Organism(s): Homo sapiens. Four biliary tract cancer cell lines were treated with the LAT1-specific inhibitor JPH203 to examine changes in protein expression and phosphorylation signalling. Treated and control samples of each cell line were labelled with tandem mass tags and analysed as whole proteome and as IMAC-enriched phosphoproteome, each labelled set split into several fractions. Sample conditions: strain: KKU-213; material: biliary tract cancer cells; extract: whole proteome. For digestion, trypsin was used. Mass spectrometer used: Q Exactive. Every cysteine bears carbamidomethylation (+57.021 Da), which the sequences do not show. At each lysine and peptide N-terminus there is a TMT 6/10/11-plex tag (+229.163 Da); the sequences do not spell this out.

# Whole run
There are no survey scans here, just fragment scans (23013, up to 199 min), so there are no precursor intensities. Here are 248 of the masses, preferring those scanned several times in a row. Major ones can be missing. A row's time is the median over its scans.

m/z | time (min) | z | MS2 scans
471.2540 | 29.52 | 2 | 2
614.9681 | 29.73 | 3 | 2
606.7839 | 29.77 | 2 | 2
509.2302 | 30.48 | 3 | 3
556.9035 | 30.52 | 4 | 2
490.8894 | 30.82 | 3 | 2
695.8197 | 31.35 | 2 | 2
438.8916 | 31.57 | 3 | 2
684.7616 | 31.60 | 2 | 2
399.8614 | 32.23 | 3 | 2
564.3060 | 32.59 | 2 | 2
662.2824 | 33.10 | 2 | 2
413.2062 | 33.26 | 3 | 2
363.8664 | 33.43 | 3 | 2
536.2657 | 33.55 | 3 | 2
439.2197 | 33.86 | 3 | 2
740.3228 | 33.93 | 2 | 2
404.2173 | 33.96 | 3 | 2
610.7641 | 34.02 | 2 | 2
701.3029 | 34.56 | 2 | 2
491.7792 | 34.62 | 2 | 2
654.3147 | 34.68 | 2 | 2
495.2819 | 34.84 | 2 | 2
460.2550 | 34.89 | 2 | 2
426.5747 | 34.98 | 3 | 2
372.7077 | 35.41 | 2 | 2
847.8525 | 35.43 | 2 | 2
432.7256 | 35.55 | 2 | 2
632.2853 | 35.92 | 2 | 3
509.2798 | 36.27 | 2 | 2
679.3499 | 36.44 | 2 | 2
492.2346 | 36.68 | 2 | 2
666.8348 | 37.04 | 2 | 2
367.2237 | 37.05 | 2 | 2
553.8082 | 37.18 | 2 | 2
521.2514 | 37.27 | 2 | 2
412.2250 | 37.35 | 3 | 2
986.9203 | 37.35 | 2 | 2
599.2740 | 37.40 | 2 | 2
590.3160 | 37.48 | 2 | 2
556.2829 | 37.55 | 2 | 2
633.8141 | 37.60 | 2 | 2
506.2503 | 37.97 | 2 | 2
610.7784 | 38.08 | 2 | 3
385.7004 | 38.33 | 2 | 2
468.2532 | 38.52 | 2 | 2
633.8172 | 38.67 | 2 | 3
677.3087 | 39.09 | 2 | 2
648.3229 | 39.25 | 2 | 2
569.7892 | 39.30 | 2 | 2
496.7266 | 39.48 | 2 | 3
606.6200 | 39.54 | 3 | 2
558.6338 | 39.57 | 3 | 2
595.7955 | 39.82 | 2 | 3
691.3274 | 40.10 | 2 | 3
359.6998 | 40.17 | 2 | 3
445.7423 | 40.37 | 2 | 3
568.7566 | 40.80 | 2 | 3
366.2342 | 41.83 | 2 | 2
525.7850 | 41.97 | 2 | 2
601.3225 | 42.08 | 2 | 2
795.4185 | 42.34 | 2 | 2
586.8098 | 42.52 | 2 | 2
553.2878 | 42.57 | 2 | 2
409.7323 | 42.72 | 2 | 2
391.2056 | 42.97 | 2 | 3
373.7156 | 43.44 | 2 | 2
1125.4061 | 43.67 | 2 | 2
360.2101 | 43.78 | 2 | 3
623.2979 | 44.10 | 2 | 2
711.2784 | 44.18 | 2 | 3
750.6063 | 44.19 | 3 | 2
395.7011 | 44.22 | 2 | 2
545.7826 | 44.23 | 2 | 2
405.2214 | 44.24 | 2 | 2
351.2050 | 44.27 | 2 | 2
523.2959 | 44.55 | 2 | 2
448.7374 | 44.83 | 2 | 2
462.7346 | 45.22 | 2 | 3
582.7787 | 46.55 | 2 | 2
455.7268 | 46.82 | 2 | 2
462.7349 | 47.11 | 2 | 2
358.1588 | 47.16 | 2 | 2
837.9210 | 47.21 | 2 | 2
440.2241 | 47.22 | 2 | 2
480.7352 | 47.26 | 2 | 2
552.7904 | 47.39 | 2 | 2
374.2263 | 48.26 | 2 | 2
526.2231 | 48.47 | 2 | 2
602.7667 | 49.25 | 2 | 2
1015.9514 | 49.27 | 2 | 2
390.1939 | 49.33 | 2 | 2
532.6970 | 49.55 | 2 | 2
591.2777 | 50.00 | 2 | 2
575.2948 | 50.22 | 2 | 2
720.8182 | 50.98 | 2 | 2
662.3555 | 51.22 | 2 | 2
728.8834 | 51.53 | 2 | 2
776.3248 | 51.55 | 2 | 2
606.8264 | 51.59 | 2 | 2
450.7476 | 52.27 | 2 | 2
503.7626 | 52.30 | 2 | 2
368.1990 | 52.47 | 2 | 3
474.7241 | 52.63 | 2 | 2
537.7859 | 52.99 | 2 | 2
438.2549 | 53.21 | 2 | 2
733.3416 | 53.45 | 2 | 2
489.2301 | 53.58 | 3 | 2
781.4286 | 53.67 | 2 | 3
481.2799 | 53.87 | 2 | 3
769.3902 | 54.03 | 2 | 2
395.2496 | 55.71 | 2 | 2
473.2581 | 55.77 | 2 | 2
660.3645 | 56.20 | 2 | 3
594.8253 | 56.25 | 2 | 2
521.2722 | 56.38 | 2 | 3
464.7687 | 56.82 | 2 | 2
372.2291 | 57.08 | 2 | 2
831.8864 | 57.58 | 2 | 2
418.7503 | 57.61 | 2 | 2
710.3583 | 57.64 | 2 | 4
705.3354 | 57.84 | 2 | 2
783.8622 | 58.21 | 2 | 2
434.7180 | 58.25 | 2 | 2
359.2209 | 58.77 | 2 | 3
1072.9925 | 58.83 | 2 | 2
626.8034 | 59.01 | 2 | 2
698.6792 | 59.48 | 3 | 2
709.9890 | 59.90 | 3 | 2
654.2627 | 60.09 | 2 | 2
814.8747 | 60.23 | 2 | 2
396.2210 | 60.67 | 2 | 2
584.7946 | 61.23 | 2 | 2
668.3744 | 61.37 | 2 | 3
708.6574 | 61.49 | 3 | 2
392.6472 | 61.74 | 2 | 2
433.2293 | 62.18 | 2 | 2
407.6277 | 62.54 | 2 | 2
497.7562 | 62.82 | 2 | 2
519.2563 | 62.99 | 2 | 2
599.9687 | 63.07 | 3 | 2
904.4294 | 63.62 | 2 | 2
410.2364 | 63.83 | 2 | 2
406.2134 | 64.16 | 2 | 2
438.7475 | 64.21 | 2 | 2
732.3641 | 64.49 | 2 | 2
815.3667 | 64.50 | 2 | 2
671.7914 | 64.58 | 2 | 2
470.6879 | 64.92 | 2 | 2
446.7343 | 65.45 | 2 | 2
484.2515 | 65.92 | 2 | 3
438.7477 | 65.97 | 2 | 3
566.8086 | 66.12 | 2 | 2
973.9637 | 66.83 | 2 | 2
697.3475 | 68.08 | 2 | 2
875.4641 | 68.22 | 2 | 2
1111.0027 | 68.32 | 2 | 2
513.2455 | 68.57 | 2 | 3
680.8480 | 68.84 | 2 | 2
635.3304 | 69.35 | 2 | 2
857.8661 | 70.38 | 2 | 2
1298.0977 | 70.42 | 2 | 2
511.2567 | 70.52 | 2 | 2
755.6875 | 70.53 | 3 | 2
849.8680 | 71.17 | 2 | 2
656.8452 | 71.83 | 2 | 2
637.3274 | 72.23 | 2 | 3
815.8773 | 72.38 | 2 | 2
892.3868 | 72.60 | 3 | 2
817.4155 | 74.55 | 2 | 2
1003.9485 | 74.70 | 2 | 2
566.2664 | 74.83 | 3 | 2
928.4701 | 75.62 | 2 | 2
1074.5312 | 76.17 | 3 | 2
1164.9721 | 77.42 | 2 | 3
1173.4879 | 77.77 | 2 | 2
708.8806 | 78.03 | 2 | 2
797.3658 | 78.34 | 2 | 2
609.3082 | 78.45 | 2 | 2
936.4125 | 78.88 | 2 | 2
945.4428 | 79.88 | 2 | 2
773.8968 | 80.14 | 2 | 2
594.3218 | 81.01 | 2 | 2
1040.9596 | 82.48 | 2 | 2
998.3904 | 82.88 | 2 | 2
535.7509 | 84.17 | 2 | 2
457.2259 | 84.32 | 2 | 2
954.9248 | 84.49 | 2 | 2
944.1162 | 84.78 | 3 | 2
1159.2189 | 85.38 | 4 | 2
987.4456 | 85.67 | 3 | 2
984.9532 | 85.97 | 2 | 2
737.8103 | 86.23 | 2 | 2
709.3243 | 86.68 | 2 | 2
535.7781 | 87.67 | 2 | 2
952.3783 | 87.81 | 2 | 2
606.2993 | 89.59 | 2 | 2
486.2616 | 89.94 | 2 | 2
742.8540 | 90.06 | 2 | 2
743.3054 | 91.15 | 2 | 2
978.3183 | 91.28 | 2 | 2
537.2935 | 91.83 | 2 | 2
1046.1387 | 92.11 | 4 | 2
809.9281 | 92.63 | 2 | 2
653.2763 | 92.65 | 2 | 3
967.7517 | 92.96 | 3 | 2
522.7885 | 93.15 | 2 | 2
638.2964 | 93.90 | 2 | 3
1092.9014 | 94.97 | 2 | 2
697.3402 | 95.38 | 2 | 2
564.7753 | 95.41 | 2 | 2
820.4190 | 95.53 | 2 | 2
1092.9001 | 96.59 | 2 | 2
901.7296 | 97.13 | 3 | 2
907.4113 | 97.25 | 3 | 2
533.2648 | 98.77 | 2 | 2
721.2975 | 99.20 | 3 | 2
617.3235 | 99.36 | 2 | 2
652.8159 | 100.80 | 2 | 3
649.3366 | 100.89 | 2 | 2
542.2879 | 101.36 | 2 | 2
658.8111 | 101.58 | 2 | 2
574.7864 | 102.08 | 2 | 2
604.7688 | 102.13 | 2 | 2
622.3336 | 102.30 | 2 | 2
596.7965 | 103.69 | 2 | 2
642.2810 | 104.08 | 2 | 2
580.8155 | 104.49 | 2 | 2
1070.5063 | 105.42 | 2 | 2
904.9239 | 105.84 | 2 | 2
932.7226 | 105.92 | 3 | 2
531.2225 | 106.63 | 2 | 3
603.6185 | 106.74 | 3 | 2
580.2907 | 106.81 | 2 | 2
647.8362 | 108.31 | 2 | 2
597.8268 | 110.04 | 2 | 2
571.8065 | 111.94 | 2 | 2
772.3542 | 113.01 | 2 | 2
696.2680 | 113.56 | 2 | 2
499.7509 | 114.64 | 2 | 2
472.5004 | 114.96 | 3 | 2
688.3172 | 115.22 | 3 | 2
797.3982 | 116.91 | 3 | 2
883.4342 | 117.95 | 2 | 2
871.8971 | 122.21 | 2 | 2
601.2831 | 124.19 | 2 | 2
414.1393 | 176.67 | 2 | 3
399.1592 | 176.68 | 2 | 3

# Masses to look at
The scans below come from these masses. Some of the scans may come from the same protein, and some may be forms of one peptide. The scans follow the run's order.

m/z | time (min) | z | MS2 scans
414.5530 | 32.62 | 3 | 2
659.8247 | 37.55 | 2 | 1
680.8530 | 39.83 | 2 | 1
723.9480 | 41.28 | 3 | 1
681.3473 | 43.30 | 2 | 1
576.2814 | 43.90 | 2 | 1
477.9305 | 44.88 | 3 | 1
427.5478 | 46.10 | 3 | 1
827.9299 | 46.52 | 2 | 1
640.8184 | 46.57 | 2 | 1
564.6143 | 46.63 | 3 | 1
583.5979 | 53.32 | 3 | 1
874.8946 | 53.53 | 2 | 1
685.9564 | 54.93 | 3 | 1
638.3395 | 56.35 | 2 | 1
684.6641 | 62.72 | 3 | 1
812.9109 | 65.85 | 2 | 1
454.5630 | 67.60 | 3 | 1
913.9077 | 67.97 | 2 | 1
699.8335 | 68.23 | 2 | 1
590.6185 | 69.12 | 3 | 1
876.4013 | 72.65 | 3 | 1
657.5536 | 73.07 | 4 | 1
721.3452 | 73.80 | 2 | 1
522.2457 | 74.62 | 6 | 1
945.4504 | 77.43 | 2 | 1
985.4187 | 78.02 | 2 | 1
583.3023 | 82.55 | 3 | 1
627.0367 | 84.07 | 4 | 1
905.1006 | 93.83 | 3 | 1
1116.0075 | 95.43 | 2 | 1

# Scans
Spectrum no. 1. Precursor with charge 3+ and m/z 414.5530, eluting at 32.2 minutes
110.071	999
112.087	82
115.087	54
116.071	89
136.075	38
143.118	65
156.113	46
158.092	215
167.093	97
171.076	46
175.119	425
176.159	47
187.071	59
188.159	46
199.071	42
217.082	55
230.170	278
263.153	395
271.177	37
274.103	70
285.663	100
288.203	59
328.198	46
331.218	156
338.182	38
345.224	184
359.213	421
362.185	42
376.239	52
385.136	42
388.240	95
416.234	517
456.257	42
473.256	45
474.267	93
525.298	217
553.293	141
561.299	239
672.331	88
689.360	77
Assignments:
mz,ion
110.07,Imm-H
112.09,Imm-R-NH3
158.09,y1-NH3
175.12,y1
187.07,int. EG
199.07,int. SE-H2O
217.08,int. SE
230.17,cleaved tag
271.18,y2-NH3
274.10,int. SEG
288.20,y2
328.20,y3-NH3
331.22,a1
345.22,y3
359.21,b1
388.24,a2
416.23,b2
456.26,y4-H2O
474.27,y4
525.30,a3
553.29,b3
561.30,y5
672.33,y6-NH3
689.36,y6
Ranking:
  EGHQSEGLR: 99%

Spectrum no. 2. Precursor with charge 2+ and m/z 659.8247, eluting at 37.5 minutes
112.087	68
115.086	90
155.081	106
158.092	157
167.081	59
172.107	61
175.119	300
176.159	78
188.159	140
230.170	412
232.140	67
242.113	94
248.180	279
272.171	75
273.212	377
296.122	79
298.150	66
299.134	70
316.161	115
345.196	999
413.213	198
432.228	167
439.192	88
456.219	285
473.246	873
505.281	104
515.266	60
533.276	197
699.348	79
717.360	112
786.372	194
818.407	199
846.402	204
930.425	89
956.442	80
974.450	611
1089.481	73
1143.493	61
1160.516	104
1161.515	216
Assignments:
mz,ion
112.09,Imm-R-NH3
155.08,int. PG
158.09,y1-NH3
175.12,y1
230.17,cleaved tag
232.14,y2
242.11,int. PGS
299.13,int. PGSG
345.20,b1
432.23,b2
456.22,y5-NH3
473.25,y5
505.28,a3
515.27,b3-H2O
533.28,b3
699.35,b5-H2O
717.36,b5
786.37,y8
818.41,a6
846.40,b6
956.44,y10-H2O
974.45,y10
Ranking:
  N(+0.98)STPSEPGSGR: 99%

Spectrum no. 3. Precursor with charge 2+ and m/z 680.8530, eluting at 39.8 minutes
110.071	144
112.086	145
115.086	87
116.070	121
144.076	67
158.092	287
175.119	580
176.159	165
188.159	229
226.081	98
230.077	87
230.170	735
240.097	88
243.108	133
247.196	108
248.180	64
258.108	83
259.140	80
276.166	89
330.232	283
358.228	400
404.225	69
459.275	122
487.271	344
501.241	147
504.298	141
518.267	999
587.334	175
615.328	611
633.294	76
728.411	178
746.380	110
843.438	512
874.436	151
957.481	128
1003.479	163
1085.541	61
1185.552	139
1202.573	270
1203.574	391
Assignments:
mz,ion
112.09,Imm-R-NH3
158.09,y1-NH3
175.12,y1
230.08,int. DN
230.17,cleaved tag
240.10,int. EQ-H2O
243.11,int. NQ
258.11,int. EQ
259.14,y2-NH3
276.17,y2
330.23,a1
358.23,b1
404.23,y3
459.28,a2
487.27,b2
501.24,y4-NH3
518.27,y4
587.33,a3
615.33,b3
633.29,y5
728.41,b4
746.38,y6
843.44,b5
874.44,y7
957.48,b6
1003.48,y8
1085.54,b7
Ranking:
  QEQIDNQTR: 99%

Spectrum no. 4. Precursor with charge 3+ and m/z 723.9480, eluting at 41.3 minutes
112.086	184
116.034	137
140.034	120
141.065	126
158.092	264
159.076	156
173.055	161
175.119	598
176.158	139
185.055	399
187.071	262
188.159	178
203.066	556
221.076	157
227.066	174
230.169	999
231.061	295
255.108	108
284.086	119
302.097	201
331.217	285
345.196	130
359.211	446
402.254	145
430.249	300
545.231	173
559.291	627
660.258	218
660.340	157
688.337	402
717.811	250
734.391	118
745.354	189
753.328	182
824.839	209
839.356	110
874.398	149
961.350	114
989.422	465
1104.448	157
Assignments:
mz,ion
112.09,Imm-R-NH3
141.07,int. SA-H2O
159.08,int. SA
173.06,int. N(+0.98)G
187.07,int. EG
203.07,y2-H2O
221.08,y2
230.17,cleaved tag
231.06,int. DD
284.09,int. GED-H2O
302.10,int. GED
331.22,a1
359.21,b1
402.25,a2
430.25,b2
559.29,b3
660.34,a4
688.34,b4
745.35,b5
824.84,b13++
874.40,b6
989.42,b7
1104.45,b8
Ranking:
  EAEEGEDDRDSAN(+0.98)GEDDS: 90%

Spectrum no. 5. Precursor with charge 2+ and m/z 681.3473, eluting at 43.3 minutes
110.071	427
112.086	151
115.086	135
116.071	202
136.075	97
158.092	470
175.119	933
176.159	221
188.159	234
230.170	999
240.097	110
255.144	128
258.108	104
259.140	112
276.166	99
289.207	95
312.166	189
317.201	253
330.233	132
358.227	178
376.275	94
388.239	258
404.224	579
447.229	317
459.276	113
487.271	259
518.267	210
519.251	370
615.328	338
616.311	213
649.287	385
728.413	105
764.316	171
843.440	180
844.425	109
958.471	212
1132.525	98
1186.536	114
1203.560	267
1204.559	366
Against scan 3, this peptide measures about 0.99 Da heavier. The peaks in common include that scan's b1, b2, b3, b4, b5, y1, y2 and y3. Shifted by that mass: scan 3's b6 to 958.47, y4 to 519.25.
Assignments:
mz,ion
112.09,Imm-R-NH3
158.09,y1-NH3
175.12,y1
230.17,cleaved tag
240.10,int. EQ-H2O
258.11,int. EQ
259.14,y2-NH3
276.17,y2
330.23,a1
358.23,b1
404.22,y3
459.28,a2
487.27,b2
519.25,y4
615.33,b3
728.41,b4
843.44,b5
958.47,b6
Ranking:
  QEQIDN(+0.98)QTR: 99%

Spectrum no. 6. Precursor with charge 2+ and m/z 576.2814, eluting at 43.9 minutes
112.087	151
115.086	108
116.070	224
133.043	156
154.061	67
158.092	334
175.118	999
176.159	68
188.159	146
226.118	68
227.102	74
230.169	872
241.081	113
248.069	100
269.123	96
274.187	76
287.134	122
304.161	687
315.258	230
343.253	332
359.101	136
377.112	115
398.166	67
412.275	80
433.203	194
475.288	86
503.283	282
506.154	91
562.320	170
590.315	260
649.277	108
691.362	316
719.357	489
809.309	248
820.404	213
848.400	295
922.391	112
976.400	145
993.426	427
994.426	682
Assignments:
mz,ion
112.09,Imm-R-NH3
133.04,Imm-C(cam)
158.09,y1-NH3
175.12,y1
230.17,cleaved tag
248.07,int. CS
287.13,y2-NH3
304.16,y2
315.26,a1
343.25,b1
359.10,int. CSE-H2O
377.11,int. CSE
433.20,y3
475.29,a2
503.28,b2
506.15,int. CSEE
562.32,a3
590.32,b3
649.28,y5
691.36,a4
719.36,b4
809.31,y6
820.40,a5
848.40,b5
Ranking:
  ICSEEER: 99%

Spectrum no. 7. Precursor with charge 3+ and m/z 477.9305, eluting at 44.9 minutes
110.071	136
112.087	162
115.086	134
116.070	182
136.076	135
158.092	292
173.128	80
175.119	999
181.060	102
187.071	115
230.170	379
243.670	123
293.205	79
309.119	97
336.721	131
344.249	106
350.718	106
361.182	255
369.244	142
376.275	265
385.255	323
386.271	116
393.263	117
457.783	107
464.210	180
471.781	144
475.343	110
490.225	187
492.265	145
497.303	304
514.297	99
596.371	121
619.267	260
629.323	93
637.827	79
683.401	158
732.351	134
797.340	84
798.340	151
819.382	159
Assignments:
mz,ion
112.09,Imm-R-NH3
158.09,y1-NH3
175.12,y1
187.07,int. EG
230.17,cleaved tag
350.72,b4++
361.18,y3
386.27,b1
471.78,b6++
490.23,y4
497.30,b2-NH3
596.37,b3-NH3
619.27,y5
683.40,b4-NH3
732.35,y6
819.38,y7
Ranking:
  RQVSIEEGER: 99%

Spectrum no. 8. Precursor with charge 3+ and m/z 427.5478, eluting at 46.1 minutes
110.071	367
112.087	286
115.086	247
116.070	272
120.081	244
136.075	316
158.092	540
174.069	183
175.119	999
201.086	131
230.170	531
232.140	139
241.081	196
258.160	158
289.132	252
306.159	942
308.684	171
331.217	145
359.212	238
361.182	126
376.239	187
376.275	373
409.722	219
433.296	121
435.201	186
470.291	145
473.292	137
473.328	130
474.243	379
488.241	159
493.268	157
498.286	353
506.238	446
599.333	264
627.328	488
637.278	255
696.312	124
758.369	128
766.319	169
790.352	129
Assignments:
mz,ion
112.09,Imm-R-NH3
158.09,y1-NH3
175.12,y1
201.09,int. AE
230.17,cleaved tag
258.16,b2++
289.13,y2-NH3
306.16,y2
331.22,a1
359.21,b1
435.20,y3
488.24,b6++
498.29,b2-NH3
506.24,y4
627.33,b3-NH3
637.28,y5
758.37,b4-NH3
766.32,y6
Ranking:
  EREMAEMR: 99%

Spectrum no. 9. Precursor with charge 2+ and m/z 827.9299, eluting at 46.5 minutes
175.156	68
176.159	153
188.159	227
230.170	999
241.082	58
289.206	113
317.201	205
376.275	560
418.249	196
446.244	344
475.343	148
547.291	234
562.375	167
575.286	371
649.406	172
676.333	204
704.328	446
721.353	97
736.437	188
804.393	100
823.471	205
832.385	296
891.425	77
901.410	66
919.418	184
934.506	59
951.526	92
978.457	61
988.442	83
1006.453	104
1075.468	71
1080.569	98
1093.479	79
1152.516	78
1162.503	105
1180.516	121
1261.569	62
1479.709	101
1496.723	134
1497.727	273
Assignments:
mz,ion
230.17,cleaved tag
289.21,a1
317.20,b1
376.28,y1
418.25,a2
446.24,b2
475.34,y2
547.29,a3
562.38,y3
575.29,b3
649.41,y4
676.33,a4
704.33,b4
736.44,y5
804.39,a5
823.47,y6
832.39,b5
891.43,a6
901.41,b6-H2O
919.42,b6
934.51,y7-NH3
951.53,y7
978.46,a7
988.44,b7-H2O
1006.45,b7
1075.47,b8-H2O
1080.57,y8
1093.48,b8
1152.52,a9
1162.50,b9-H2O
1180.52,b9
1261.57,b10-H2O
Ranking:
  SEEEQSSSSVK: 99%

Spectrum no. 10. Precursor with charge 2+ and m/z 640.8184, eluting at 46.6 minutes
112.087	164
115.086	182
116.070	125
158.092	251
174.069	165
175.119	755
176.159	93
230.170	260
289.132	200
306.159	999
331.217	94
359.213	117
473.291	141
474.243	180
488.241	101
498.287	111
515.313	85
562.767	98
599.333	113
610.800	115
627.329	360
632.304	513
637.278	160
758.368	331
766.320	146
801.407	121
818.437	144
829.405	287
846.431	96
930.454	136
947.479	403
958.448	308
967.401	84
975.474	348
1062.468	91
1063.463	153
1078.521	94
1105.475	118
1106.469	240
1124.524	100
Same neutral mass as scan 8, in a different charge state and at about the same time. The peaks in common include that scan's b1, b6++, y1, y2, y5 and y6.
Assignments:
mz,ion
112.09,Imm-R-NH3
158.09,y1-NH3
175.12,y1
230.17,cleaved tag
289.13,y2-NH3
306.16,y2
331.22,a1
359.21,b1
488.24,b6++
498.29,b2-NH3
515.31,b2
627.33,b3-NH3
632.30,p-NH3++
637.28,y5
758.37,b4-NH3
766.32,y6
818.44,a5
829.41,b5-NH3
846.43,b5
947.48,a6
958.45,b6-NH3
975.47,b6
Ranking:
  EREMAEMR: 99%

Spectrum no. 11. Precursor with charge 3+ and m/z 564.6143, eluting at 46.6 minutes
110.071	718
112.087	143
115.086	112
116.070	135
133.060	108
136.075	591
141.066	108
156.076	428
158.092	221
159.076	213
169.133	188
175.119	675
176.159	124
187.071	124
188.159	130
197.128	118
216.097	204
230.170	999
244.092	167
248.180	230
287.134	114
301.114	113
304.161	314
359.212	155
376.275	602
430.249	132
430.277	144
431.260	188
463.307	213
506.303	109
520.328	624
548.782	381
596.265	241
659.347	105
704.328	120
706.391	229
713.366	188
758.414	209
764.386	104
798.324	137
Assignments:
mz,ion
110.07,Imm-H
112.09,Imm-R-NH3
136.08,Imm-Y
158.09,y1-NH3
175.12,y1
230.17,cleaved tag
287.13,y2-NH3
304.16,y2
506.30,b2-NH3
548.78,b7++
596.27,y4
764.39,b4-NH3
798.32,y6
Ranking:
  HREELSDYEER: 90%

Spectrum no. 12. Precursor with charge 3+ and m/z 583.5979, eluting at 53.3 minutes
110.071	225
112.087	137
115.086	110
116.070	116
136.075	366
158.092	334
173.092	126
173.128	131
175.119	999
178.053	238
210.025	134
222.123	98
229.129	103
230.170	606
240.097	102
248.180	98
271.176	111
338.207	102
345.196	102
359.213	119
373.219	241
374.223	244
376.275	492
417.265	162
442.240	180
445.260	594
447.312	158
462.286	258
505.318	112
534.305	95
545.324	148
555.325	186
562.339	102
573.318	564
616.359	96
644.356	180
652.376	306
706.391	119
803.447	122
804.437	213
Assignments:
mz,ion
112.09,Imm-R-NH3
158.09,y1-NH3
175.12,y1
230.17,cleaved tag
373.22,y3
374.22,b2
417.27,a3
442.24,y4-H3PO4
445.26,b3
545.32,a4
555.33,y5-H3PO4
573.32,b4
616.36,a5
644.36,b5
652.38,y6-H3PO4
Ranking:
  SGAQASST(+79.97)PLS(+79.97)PTR: 55%
  SGAQAS(+79.97)STPLS(+79.97)PTR: 25%
  SGAQASS(+79.97)TPLS(+79.97)PTR: 20%

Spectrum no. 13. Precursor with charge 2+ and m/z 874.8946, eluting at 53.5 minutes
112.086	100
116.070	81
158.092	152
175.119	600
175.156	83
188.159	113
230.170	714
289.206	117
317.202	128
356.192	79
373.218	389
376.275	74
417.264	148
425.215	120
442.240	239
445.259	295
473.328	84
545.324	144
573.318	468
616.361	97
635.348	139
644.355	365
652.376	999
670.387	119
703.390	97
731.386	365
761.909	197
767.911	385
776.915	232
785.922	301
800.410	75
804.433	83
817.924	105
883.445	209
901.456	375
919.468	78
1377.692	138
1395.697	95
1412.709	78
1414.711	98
Assignments:
mz,ion
112.09,Imm-R-NH3
158.09,y1-NH3
175.12,y1
230.17,cleaved tag
289.21,a1
317.20,b1
356.19,y3-NH3
373.22,y3
417.26,a3
442.24,y4-H3PO4
445.26,b3
545.32,a4
573.32,b4
616.36,a5
644.36,b5
652.38,y6-H3PO4
703.39,a6
731.39,b6
800.41,b7-H2O
901.46,b8-H3PO4
Ranking:
  SGAQASST(+79.97)PLS(+79.97)PTR: 80%
  SGAQASS(+79.97)TPLS(+79.97)PTR: 15%

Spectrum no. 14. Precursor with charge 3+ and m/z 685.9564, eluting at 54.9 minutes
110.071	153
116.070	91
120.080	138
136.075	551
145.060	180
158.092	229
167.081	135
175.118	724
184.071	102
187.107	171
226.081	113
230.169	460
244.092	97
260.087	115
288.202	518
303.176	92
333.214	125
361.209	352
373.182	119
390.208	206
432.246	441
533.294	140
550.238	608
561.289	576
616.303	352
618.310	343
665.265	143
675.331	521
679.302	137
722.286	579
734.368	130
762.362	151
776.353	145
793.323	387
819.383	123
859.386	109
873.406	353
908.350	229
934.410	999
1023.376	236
Assignments:
mz,ion
145.06,int. GS
158.09,y1-NH3
175.12,y1
226.08,int. EGG-H2O
230.17,cleaved tag
244.09,int. EGG
260.09,int. SGD
303.18,y3
333.21,a1
361.21,b1
373.18,y4-NH3
390.21,y4
432.25,b2
533.29,a3
550.24,y5
561.29,b3
618.31,b4
665.27,y6
675.33,b5
722.29,y7
734.37,a6
762.36,b6
793.32,y8
819.38,b7
908.35,y9
934.41,b8
1023.38,y10
Ranking:
  MAEGGSGDVDDAGDCSGAR: 99%

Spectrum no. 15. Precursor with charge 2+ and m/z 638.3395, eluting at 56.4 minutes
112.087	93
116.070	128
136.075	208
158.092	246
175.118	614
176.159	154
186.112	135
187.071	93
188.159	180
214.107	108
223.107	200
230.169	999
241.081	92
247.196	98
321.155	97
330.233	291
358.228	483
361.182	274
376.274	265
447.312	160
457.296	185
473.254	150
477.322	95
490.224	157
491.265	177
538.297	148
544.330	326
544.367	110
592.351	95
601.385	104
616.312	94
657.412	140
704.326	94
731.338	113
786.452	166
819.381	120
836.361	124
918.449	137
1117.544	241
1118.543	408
Relative to scan 7, this peptide measures about 156.11 Da lighter. Recurring here: that scan's y1, y3, y4 and y7.
Assignments:
mz,ion
112.09,Imm-R-NH3
158.09,y1-NH3
175.12,y1
230.17,cleaved tag
330.23,a1
358.23,b1
361.18,y3
457.30,b2
490.22,y4
544.33,b3
657.41,b4
786.45,b5
819.38,y7
918.45,y8
Ranking:
  QVSIEEGER: 99%

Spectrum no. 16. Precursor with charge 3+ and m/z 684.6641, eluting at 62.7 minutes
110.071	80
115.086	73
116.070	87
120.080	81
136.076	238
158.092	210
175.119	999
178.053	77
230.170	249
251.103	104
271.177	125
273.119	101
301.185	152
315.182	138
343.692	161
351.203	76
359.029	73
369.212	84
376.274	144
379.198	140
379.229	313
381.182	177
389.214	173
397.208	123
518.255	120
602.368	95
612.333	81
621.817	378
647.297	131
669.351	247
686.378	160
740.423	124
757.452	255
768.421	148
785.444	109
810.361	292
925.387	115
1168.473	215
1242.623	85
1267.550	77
Assignments:
mz,ion
136.08,Imm-Y
158.09,y1-NH3
175.12,y1
230.17,cleaved tag
273.12,y2-NH3
315.18,b3++
343.69,b4++
389.21,y3
518.26,y4
612.33,b3-NH3
621.82,b10++
647.30,y5
669.35,b4-NH3
686.38,b4
757.45,a5
768.42,b5-NH3
785.44,b5
810.36,y6
925.39,y7
1168.47,y10
1242.62,b10
1267.55,y11
Ranking:
  RNEGVVGGEDYEEVDR: 99%

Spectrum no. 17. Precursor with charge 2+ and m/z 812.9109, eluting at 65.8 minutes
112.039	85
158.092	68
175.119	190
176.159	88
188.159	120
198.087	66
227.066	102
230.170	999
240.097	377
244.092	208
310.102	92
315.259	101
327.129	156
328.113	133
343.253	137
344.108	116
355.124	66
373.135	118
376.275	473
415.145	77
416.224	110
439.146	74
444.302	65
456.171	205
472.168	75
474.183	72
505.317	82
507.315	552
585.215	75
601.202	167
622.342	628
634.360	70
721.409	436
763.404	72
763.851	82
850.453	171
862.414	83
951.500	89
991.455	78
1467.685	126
Assignments:
mz,ion
230.17,cleaved tag
315.26,a1
343.25,b1
376.28,y1
444.30,b2
505.32,y2
634.36,y3
763.40,y4
862.41,b5
991.46,b6
Ranking:
  LTCEEEEEK: 99%

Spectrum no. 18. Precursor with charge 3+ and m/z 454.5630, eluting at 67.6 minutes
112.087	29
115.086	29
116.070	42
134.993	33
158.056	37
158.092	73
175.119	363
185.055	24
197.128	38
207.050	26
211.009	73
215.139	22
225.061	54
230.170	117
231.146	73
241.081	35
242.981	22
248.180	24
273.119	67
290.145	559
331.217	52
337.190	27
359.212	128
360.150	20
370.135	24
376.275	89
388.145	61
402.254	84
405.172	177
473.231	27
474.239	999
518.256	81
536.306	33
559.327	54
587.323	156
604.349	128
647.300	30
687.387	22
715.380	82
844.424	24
Assignments:
mz,ion
112.09,Imm-R-NH3
158.09,y1-NH3
175.12,y1
230.17,cleaved tag
273.12,y2-NH3
290.15,y2
331.22,a1
359.21,b1
388.15,y3-NH3
405.17,y3
474.24,b2
518.26,y4
559.33,a3
587.32,b3
647.30,y5
687.39,a4
715.38,b4
844.42,b5
Ranking:
  EDLQELN(+0.98)DR: 99%

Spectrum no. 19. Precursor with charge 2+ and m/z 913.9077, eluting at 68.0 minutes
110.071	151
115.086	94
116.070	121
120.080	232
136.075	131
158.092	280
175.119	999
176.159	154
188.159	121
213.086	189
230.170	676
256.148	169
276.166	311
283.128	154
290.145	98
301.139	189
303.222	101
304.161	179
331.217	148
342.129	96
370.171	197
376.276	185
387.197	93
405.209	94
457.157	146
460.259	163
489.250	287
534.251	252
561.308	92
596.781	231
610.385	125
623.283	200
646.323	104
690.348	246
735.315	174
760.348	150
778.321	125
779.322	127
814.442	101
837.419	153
Assignments:
mz,ion
120.08,Imm-F
158.09,y1-NH3
175.12,y1
213.09,int. PD
230.17,cleaved tag
276.17,y2
303.22,a1
331.22,b1
342.13,int. PDE
387.20,y3-H2O
405.21,y3
457.16,int. PDED
460.26,b2
534.25,y4
561.31,b3
690.35,b4
778.32,y6
779.32,y6 13C
837.42,b5
Ranking:
  TETEFPDEDEETR: 99%

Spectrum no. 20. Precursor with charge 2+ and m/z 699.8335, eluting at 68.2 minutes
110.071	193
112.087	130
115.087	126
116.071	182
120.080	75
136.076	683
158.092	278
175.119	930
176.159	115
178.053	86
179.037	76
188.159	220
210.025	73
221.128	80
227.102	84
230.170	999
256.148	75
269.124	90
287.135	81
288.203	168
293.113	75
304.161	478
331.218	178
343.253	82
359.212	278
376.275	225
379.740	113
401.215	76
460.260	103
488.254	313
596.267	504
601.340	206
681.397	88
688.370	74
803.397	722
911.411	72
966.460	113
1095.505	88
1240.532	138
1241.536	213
Relative to scan 11, this peptide measures about 293.17 Da lighter. The peaks in common include scan 11's y1, y2 and y4.
Assignments:
mz,ion
112.09,Imm-R-NH3
136.08,Imm-Y
158.09,y1-NH3
175.12,y1
230.17,cleaved tag
287.14,y2-NH3
293.11,int. YE
304.16,y2
331.22,a1
359.21,b1
460.26,a2
488.25,b2
596.27,y4
601.34,b3
688.37,b4
803.40,b5
911.41,y7
966.46,b6
1095.51,b7
Ranking:
  EELSDYEER: 99%

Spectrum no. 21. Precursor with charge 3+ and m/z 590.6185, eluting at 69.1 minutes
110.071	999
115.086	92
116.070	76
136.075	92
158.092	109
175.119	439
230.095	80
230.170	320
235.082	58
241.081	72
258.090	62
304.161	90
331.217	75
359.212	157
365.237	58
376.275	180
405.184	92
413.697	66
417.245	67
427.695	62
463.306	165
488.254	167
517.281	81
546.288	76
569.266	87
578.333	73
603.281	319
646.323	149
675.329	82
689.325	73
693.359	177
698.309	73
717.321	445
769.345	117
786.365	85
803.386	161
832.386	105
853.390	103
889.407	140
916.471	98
Assignments:
mz,ion
110.07,Imm-H
158.09,y1-NH3
175.12,y1
230.17,cleaved tag
304.16,y2
331.22,a1
359.21,b1
417.25,y3
427.70,b5++
488.25,b2
546.29,y4
603.28,b3
675.33,y5
689.33,a4
717.32,b4
786.37,y6-NH3
803.39,y6
916.47,y7
Ranking:
  EEN(+0.98)NHLQEELER: 85%
  something else: 15%

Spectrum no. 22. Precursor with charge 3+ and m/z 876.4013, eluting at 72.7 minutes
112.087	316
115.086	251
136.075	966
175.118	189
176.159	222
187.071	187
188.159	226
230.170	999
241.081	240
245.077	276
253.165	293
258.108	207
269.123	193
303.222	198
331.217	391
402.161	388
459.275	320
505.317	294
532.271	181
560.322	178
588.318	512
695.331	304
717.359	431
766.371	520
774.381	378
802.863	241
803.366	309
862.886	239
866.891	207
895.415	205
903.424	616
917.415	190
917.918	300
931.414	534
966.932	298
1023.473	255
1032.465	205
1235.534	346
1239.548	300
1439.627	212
Assignments:
mz,ion
112.09,Imm-R-NH3
136.08,Imm-Y
187.07,int. EG
230.17,cleaved tag
245.08,y2-H2O
258.11,int. QE
303.22,a1
331.22,b1
402.16,y3-NH3
459.28,b2
532.27,y4
560.32,a3
588.32,b3
695.33,y5
717.36,b4
766.37,y6
774.38,b5
802.86,b12++
803.37,b12++ 13C
862.89,y14++
866.89,b13++
895.42,y7
903.42,b6
931.41,b14++
966.93,b15++
1023.47,y8
1032.47,b7
1239.55,y10
1439.63,y12
Ranking:
  TQEEGEERAESEQEAYLRED: 99%

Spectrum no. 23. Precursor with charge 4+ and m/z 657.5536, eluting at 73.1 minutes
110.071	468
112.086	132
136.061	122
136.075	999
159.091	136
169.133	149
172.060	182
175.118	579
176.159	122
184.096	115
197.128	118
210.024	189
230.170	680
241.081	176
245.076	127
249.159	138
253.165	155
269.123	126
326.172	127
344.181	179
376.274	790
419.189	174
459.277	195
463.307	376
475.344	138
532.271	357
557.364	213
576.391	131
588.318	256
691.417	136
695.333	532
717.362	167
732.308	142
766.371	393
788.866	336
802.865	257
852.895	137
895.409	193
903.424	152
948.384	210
Same neutral mass as scan 22, at another charge and at about the same time. Shared peaks include scan 22's b3, b4, b6, b12++, y4, y5, y6 and y7.
Assignments:
mz,ion
112.09,Imm-R-NH3
136.08,Imm-Y
230.17,cleaved tag
245.08,y2-H2O
419.19,y3
459.28,b2
532.27,y4
588.32,b3
695.33,y5
717.36,b4
766.37,y6
802.87,b12++
895.41,y7
903.42,b6
Ranking:
  TQEEGEERAESEQEAYLRED: 99%

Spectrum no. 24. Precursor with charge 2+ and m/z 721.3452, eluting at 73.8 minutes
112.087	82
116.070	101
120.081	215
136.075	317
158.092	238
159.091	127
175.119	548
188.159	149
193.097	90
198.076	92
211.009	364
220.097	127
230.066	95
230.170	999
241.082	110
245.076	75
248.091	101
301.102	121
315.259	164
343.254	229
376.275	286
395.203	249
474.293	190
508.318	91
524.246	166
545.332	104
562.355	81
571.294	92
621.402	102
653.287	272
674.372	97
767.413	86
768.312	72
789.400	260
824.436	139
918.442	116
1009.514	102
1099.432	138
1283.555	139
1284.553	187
Assignments:
mz,ion
112.09,Imm-R-NH3
136.08,Imm-Y
158.09,y1-NH3
175.12,y1
230.17,cleaved tag
245.08,int. ED
315.26,a1
343.25,b1
395.20,y3
474.29,b2
524.25,y4
545.33,b3
653.29,y5
674.37,b4
768.31,y6
789.40,b5
918.44,b6
1099.43,y9
Ranking:
  LMAEDEEGYR: 99%

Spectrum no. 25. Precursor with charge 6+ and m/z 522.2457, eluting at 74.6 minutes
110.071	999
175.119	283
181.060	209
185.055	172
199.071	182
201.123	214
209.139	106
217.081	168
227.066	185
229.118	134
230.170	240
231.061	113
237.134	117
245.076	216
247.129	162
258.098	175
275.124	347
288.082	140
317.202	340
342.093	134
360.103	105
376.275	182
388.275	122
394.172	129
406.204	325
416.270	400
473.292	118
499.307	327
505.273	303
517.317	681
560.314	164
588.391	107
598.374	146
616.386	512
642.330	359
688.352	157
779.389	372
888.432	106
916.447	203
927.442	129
Assignments:
mz,ion
110.07,Imm-H
175.12,y1
201.12,int. VT
209.14,int. HV-CO
217.08,int. ED-CO
227.07,int. ED-H2O
229.12,int. VE
230.17,cleaved tag
231.06,int. DD
237.13,int. HV
245.08,int. ED
247.13,int. HH-CO
275.12,int. HH
288.08,int. DGD
317.20,b1
342.09,int. EDD-H2O
360.10,int. EDD
388.28,a2
406.20,y4
416.27,b2
499.31,b3-H2O
505.27,y5
517.32,b3
588.39,a4
598.37,b4-H2O
616.39,b4
642.33,y6
779.39,y7
916.45,y8
Ranking:
  SVTVVEDDEDEDGDDLLHHHHVSGSR: 90%

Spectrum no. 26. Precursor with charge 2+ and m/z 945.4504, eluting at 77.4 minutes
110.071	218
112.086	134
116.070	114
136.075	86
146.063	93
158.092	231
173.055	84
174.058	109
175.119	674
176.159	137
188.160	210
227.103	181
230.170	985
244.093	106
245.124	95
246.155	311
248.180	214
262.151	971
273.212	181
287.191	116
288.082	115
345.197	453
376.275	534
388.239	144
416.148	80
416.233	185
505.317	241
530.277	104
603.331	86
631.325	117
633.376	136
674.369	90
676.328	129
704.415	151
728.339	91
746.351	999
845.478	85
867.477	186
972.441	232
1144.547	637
Assignments:
mz,ion
112.09,Imm-R-NH3
158.09,y1-NH3
175.12,y1
227.10,int. PE
230.17,cleaved tag
244.09,int. EGG
245.12,y2-NH3
262.15,y2
287.19,b1
388.24,a2
416.23,b2
530.28,b4
603.33,a5
631.33,b5
676.33,y6
728.34,b6-H2O
746.35,b6
972.44,b8
1144.55,y10
Ranking:
  GEGGTDPELEGELDSR: 99%

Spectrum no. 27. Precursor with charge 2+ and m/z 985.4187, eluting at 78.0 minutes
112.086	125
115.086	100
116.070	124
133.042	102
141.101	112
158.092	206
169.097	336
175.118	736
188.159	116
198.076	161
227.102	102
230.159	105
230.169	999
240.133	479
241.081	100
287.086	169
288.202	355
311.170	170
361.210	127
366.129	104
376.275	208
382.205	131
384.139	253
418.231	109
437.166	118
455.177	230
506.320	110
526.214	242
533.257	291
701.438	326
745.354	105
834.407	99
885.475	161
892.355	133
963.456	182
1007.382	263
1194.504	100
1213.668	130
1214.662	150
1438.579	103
Assignments:
mz,ion
112.09,Imm-R-NH3
133.04,Imm-C(cam)
158.09,y1-NH3
175.12,y1
230.17,cleaved tag
288.20,y2
361.21,b1
418.23,b2
533.26,b3
834.41,y7
892.36,b6
963.46,y8
1007.38,b7
Ranking:
  MGDEDDDESCAVELR: 99%

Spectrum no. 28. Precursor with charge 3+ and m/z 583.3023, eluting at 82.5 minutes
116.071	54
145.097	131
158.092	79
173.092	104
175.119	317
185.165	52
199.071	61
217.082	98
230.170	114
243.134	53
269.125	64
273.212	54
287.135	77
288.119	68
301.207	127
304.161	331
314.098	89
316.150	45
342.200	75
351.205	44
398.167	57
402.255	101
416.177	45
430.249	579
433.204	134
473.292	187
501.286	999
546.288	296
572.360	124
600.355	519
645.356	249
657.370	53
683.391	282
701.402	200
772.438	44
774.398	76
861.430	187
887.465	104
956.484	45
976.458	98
Assignments: none
Ranking: unknown

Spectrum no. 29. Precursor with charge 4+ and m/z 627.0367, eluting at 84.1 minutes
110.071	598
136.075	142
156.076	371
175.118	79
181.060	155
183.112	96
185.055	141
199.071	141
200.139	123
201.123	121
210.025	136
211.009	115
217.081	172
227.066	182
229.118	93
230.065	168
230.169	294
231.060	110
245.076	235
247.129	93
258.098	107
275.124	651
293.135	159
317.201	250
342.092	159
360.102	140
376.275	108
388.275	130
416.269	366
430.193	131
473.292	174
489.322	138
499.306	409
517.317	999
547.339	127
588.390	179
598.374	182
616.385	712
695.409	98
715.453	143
Relative to scan 25, this peptide measures about 623.31 Da lighter. The peaks in common include scan 25's b1, b2, b3 and b4. Moved by the same mass: that scan's y7 to 156.08 (y1 here), y8 to 293.14 (y2 here).
Assignments:
mz,ion
110.07,Imm-H
156.08,y1
183.11,int. VT-H2O
201.12,int. VT
217.08,int. ED-CO
227.07,int. ED-H2O
229.12,int. VE
230.17,cleaved tag
231.06,int. DD
245.08,int. ED
275.12,y2-H2O
293.14,y2
317.20,b1
342.09,int. EDD-H2O
360.10,int. EDD
388.28,a2
416.27,b2
430.19,y3
489.32,a3
499.31,b3-H2O
517.32,b3
588.39,a4
598.37,b4-H2O
616.39,b4
715.45,b5
Ranking:
  SVTVVEDDEDEDGDDLLHHH: 90%

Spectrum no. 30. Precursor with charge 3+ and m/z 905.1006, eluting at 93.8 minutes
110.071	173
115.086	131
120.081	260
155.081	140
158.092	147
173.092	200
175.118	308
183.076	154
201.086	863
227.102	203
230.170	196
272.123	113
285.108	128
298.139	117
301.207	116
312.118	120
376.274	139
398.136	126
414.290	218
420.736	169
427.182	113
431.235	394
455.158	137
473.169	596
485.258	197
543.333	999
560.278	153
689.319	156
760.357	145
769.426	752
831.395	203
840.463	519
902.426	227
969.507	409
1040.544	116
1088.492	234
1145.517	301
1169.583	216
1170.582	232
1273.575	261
Assignments:
mz,ion
158.09,y1-NH3
173.09,int. EA-CO
175.12,y1
183.08,int. EA-H2O
201.09,int. EA
227.10,int. EP
230.17,cleaved tag
272.12,int. AEA
298.14,int. PEA
301.21,b1
414.29,b2
427.18,int. EPEA
431.24,y5
543.33,b3
560.28,y6
689.32,y7
760.36,y8
769.43,b5
831.40,y9
840.46,b6
902.43,y10
969.51,b7
1040.54,b8
1088.49,y12
1145.52,y13
1169.58,b9
1170.58,b9 13C
1273.58,y15
Ranking:
  ALEPEAEAEAEAGAGGEAAAEEGAAGR: 99%

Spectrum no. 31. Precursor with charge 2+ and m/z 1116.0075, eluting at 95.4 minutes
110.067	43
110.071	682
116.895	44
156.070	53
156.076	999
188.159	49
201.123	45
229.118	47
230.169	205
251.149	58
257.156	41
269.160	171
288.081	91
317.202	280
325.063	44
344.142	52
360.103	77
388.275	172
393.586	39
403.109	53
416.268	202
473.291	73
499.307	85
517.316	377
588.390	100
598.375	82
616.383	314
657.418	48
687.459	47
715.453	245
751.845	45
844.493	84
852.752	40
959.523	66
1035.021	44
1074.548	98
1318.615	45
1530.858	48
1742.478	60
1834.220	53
Relative to scan 29, the neutral mass is about 274.12 Da lighter. The peaks in common include scan 29's b1, b2, b3, b4, b5 and y1.
Assignments:
mz,ion
110.07,Imm-H
156.08,y1
201.12,int. VT
229.12,int. VE
230.17,cleaved tag
251.15,y2-H2O
269.16,y2
288.08,int. DGD
317.20,b1
344.14,int. VED
360.10,int. EDD
388.28,a2
403.11,int. DGDD
416.27,b2
499.31,b3-H2O
517.32,b3
588.39,a4
598.38,b4-H2O
616.38,b4
687.46,a5
715.45,b5
844.49,b6
959.52,b7
1074.55,b8
1318.62,b10
Ranking:
  SVTVVEDDEDEDGDDLLH: 99%

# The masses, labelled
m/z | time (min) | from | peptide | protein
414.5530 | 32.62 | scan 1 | EGHQSEGLR | PLCD3
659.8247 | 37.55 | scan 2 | N(+0.98)STPSEPGSGR | HDGF
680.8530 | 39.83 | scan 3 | QEQIDNQTR | SPTAN1
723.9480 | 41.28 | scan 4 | EAEEGEDDRDSAN(+0.98)GEDDS | HNRNPC
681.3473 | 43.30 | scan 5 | QEQIDN(+0.98)QTR | SPTAN1
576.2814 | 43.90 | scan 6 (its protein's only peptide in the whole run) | ICSEEER | CHCHD3 (rests on one peptide)
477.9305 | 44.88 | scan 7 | RQVSIEEGER | RAB6A (or a close relative)
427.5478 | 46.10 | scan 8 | EREMAEMR | LMNA
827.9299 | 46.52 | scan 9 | SEEEQSSSSVK | HNRNPC
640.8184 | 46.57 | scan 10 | EREMAEMR | LMNA
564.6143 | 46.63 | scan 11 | HREELSDYEER | TRIP11
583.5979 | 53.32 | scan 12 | SGAQASST(+79.97)PLS(+79.97)PTR (site uncertain) | LMNA
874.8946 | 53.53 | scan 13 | SGAQASST(+79.97)PLS(+79.97)PTR (site uncertain) | LMNA
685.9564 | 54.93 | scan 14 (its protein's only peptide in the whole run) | MAEGGSGDVDDAGDCSGAR | ARMCX3 (rests on one peptide)
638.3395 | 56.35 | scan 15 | QVSIEEGER | RAB6A (or a close relative)
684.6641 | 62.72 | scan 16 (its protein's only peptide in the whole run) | RNEGVVGGEDYEEVDR | ZNF598 (rests on one peptide)
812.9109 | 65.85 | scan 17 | LTCEEEEEK | SMARCA4 (or a close relative)
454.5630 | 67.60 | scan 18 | EDLQELN(+0.98)DR | LMNA
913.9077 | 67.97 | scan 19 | TETEFPDEDEETR | RBM33
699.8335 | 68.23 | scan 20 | EELSDYEER | TRIP11
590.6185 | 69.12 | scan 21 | EEN(+0.98)NHLQEELER | TRIP11
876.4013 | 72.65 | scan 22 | TQEEGEERAESEQEAYLRED | DIABLO
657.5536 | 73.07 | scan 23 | TQEEGEERAESEQEAYLRED | DIABLO
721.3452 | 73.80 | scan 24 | LMAEDEEGYR | SMARCA4 (or a close relative)
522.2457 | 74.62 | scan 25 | SVTVVEDDEDEDGDDLLHHHHVSGSR | a variant or close relative of LMNA
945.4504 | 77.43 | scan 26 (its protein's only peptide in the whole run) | GEGGTDPELEGELDSR | ANAPC2 (rests on one peptide)
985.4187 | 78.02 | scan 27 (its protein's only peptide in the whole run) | MGDEDDDESCAVELR | RPS6KA4 (rests on one peptide)
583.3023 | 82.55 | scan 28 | unknown | -
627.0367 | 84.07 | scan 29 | SVTVVEDDEDEDGDDLLHHH | LMNA
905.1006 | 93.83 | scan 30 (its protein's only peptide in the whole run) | ALEPEAEAEAEAGAGGEAAAEEGAAGR | ZNF653 (rests on one peptide)
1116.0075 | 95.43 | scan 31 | SVTVVEDDEDEDGDDLLH | LMNA

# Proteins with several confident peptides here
- Scans 4 and 9: 2 peptides of Heterogeneous nuclear ribonucleoproteins C1/C2 (HNRNPC, P07910). These scans cover residues 233-243 and 289-306 of its 306 residues.
- Scans 7 and 15: 2 peptides of Ras-related protein Rab-6A (RAB6A, P20340). These scans cover residues 134-143 of its 208 residues. Each could also come from a close relative.
- Scans 8, 10, 12, 13, 18, 25, 29 and 31: 6 peptides of Prelamin-A/C (LMNA, P02545) or of its close relatives.
- Scans 11, 20 and 21: 3 peptides of Thyroid receptor-interacting protein 11 (TRIP11, Q15643). These scans cover residues 254-264 and 860-871 of its 1979 residues.
- Scans 17 and 24: 2 peptides of SWI/SNF-related matrix-associated actin-dependent regulator of chromatin subfamily A member 4 (SMARCA4, P51532). These scans cover residues 530-539 and 1357-1365 of its 1647 residues. Each could also come from a close relative.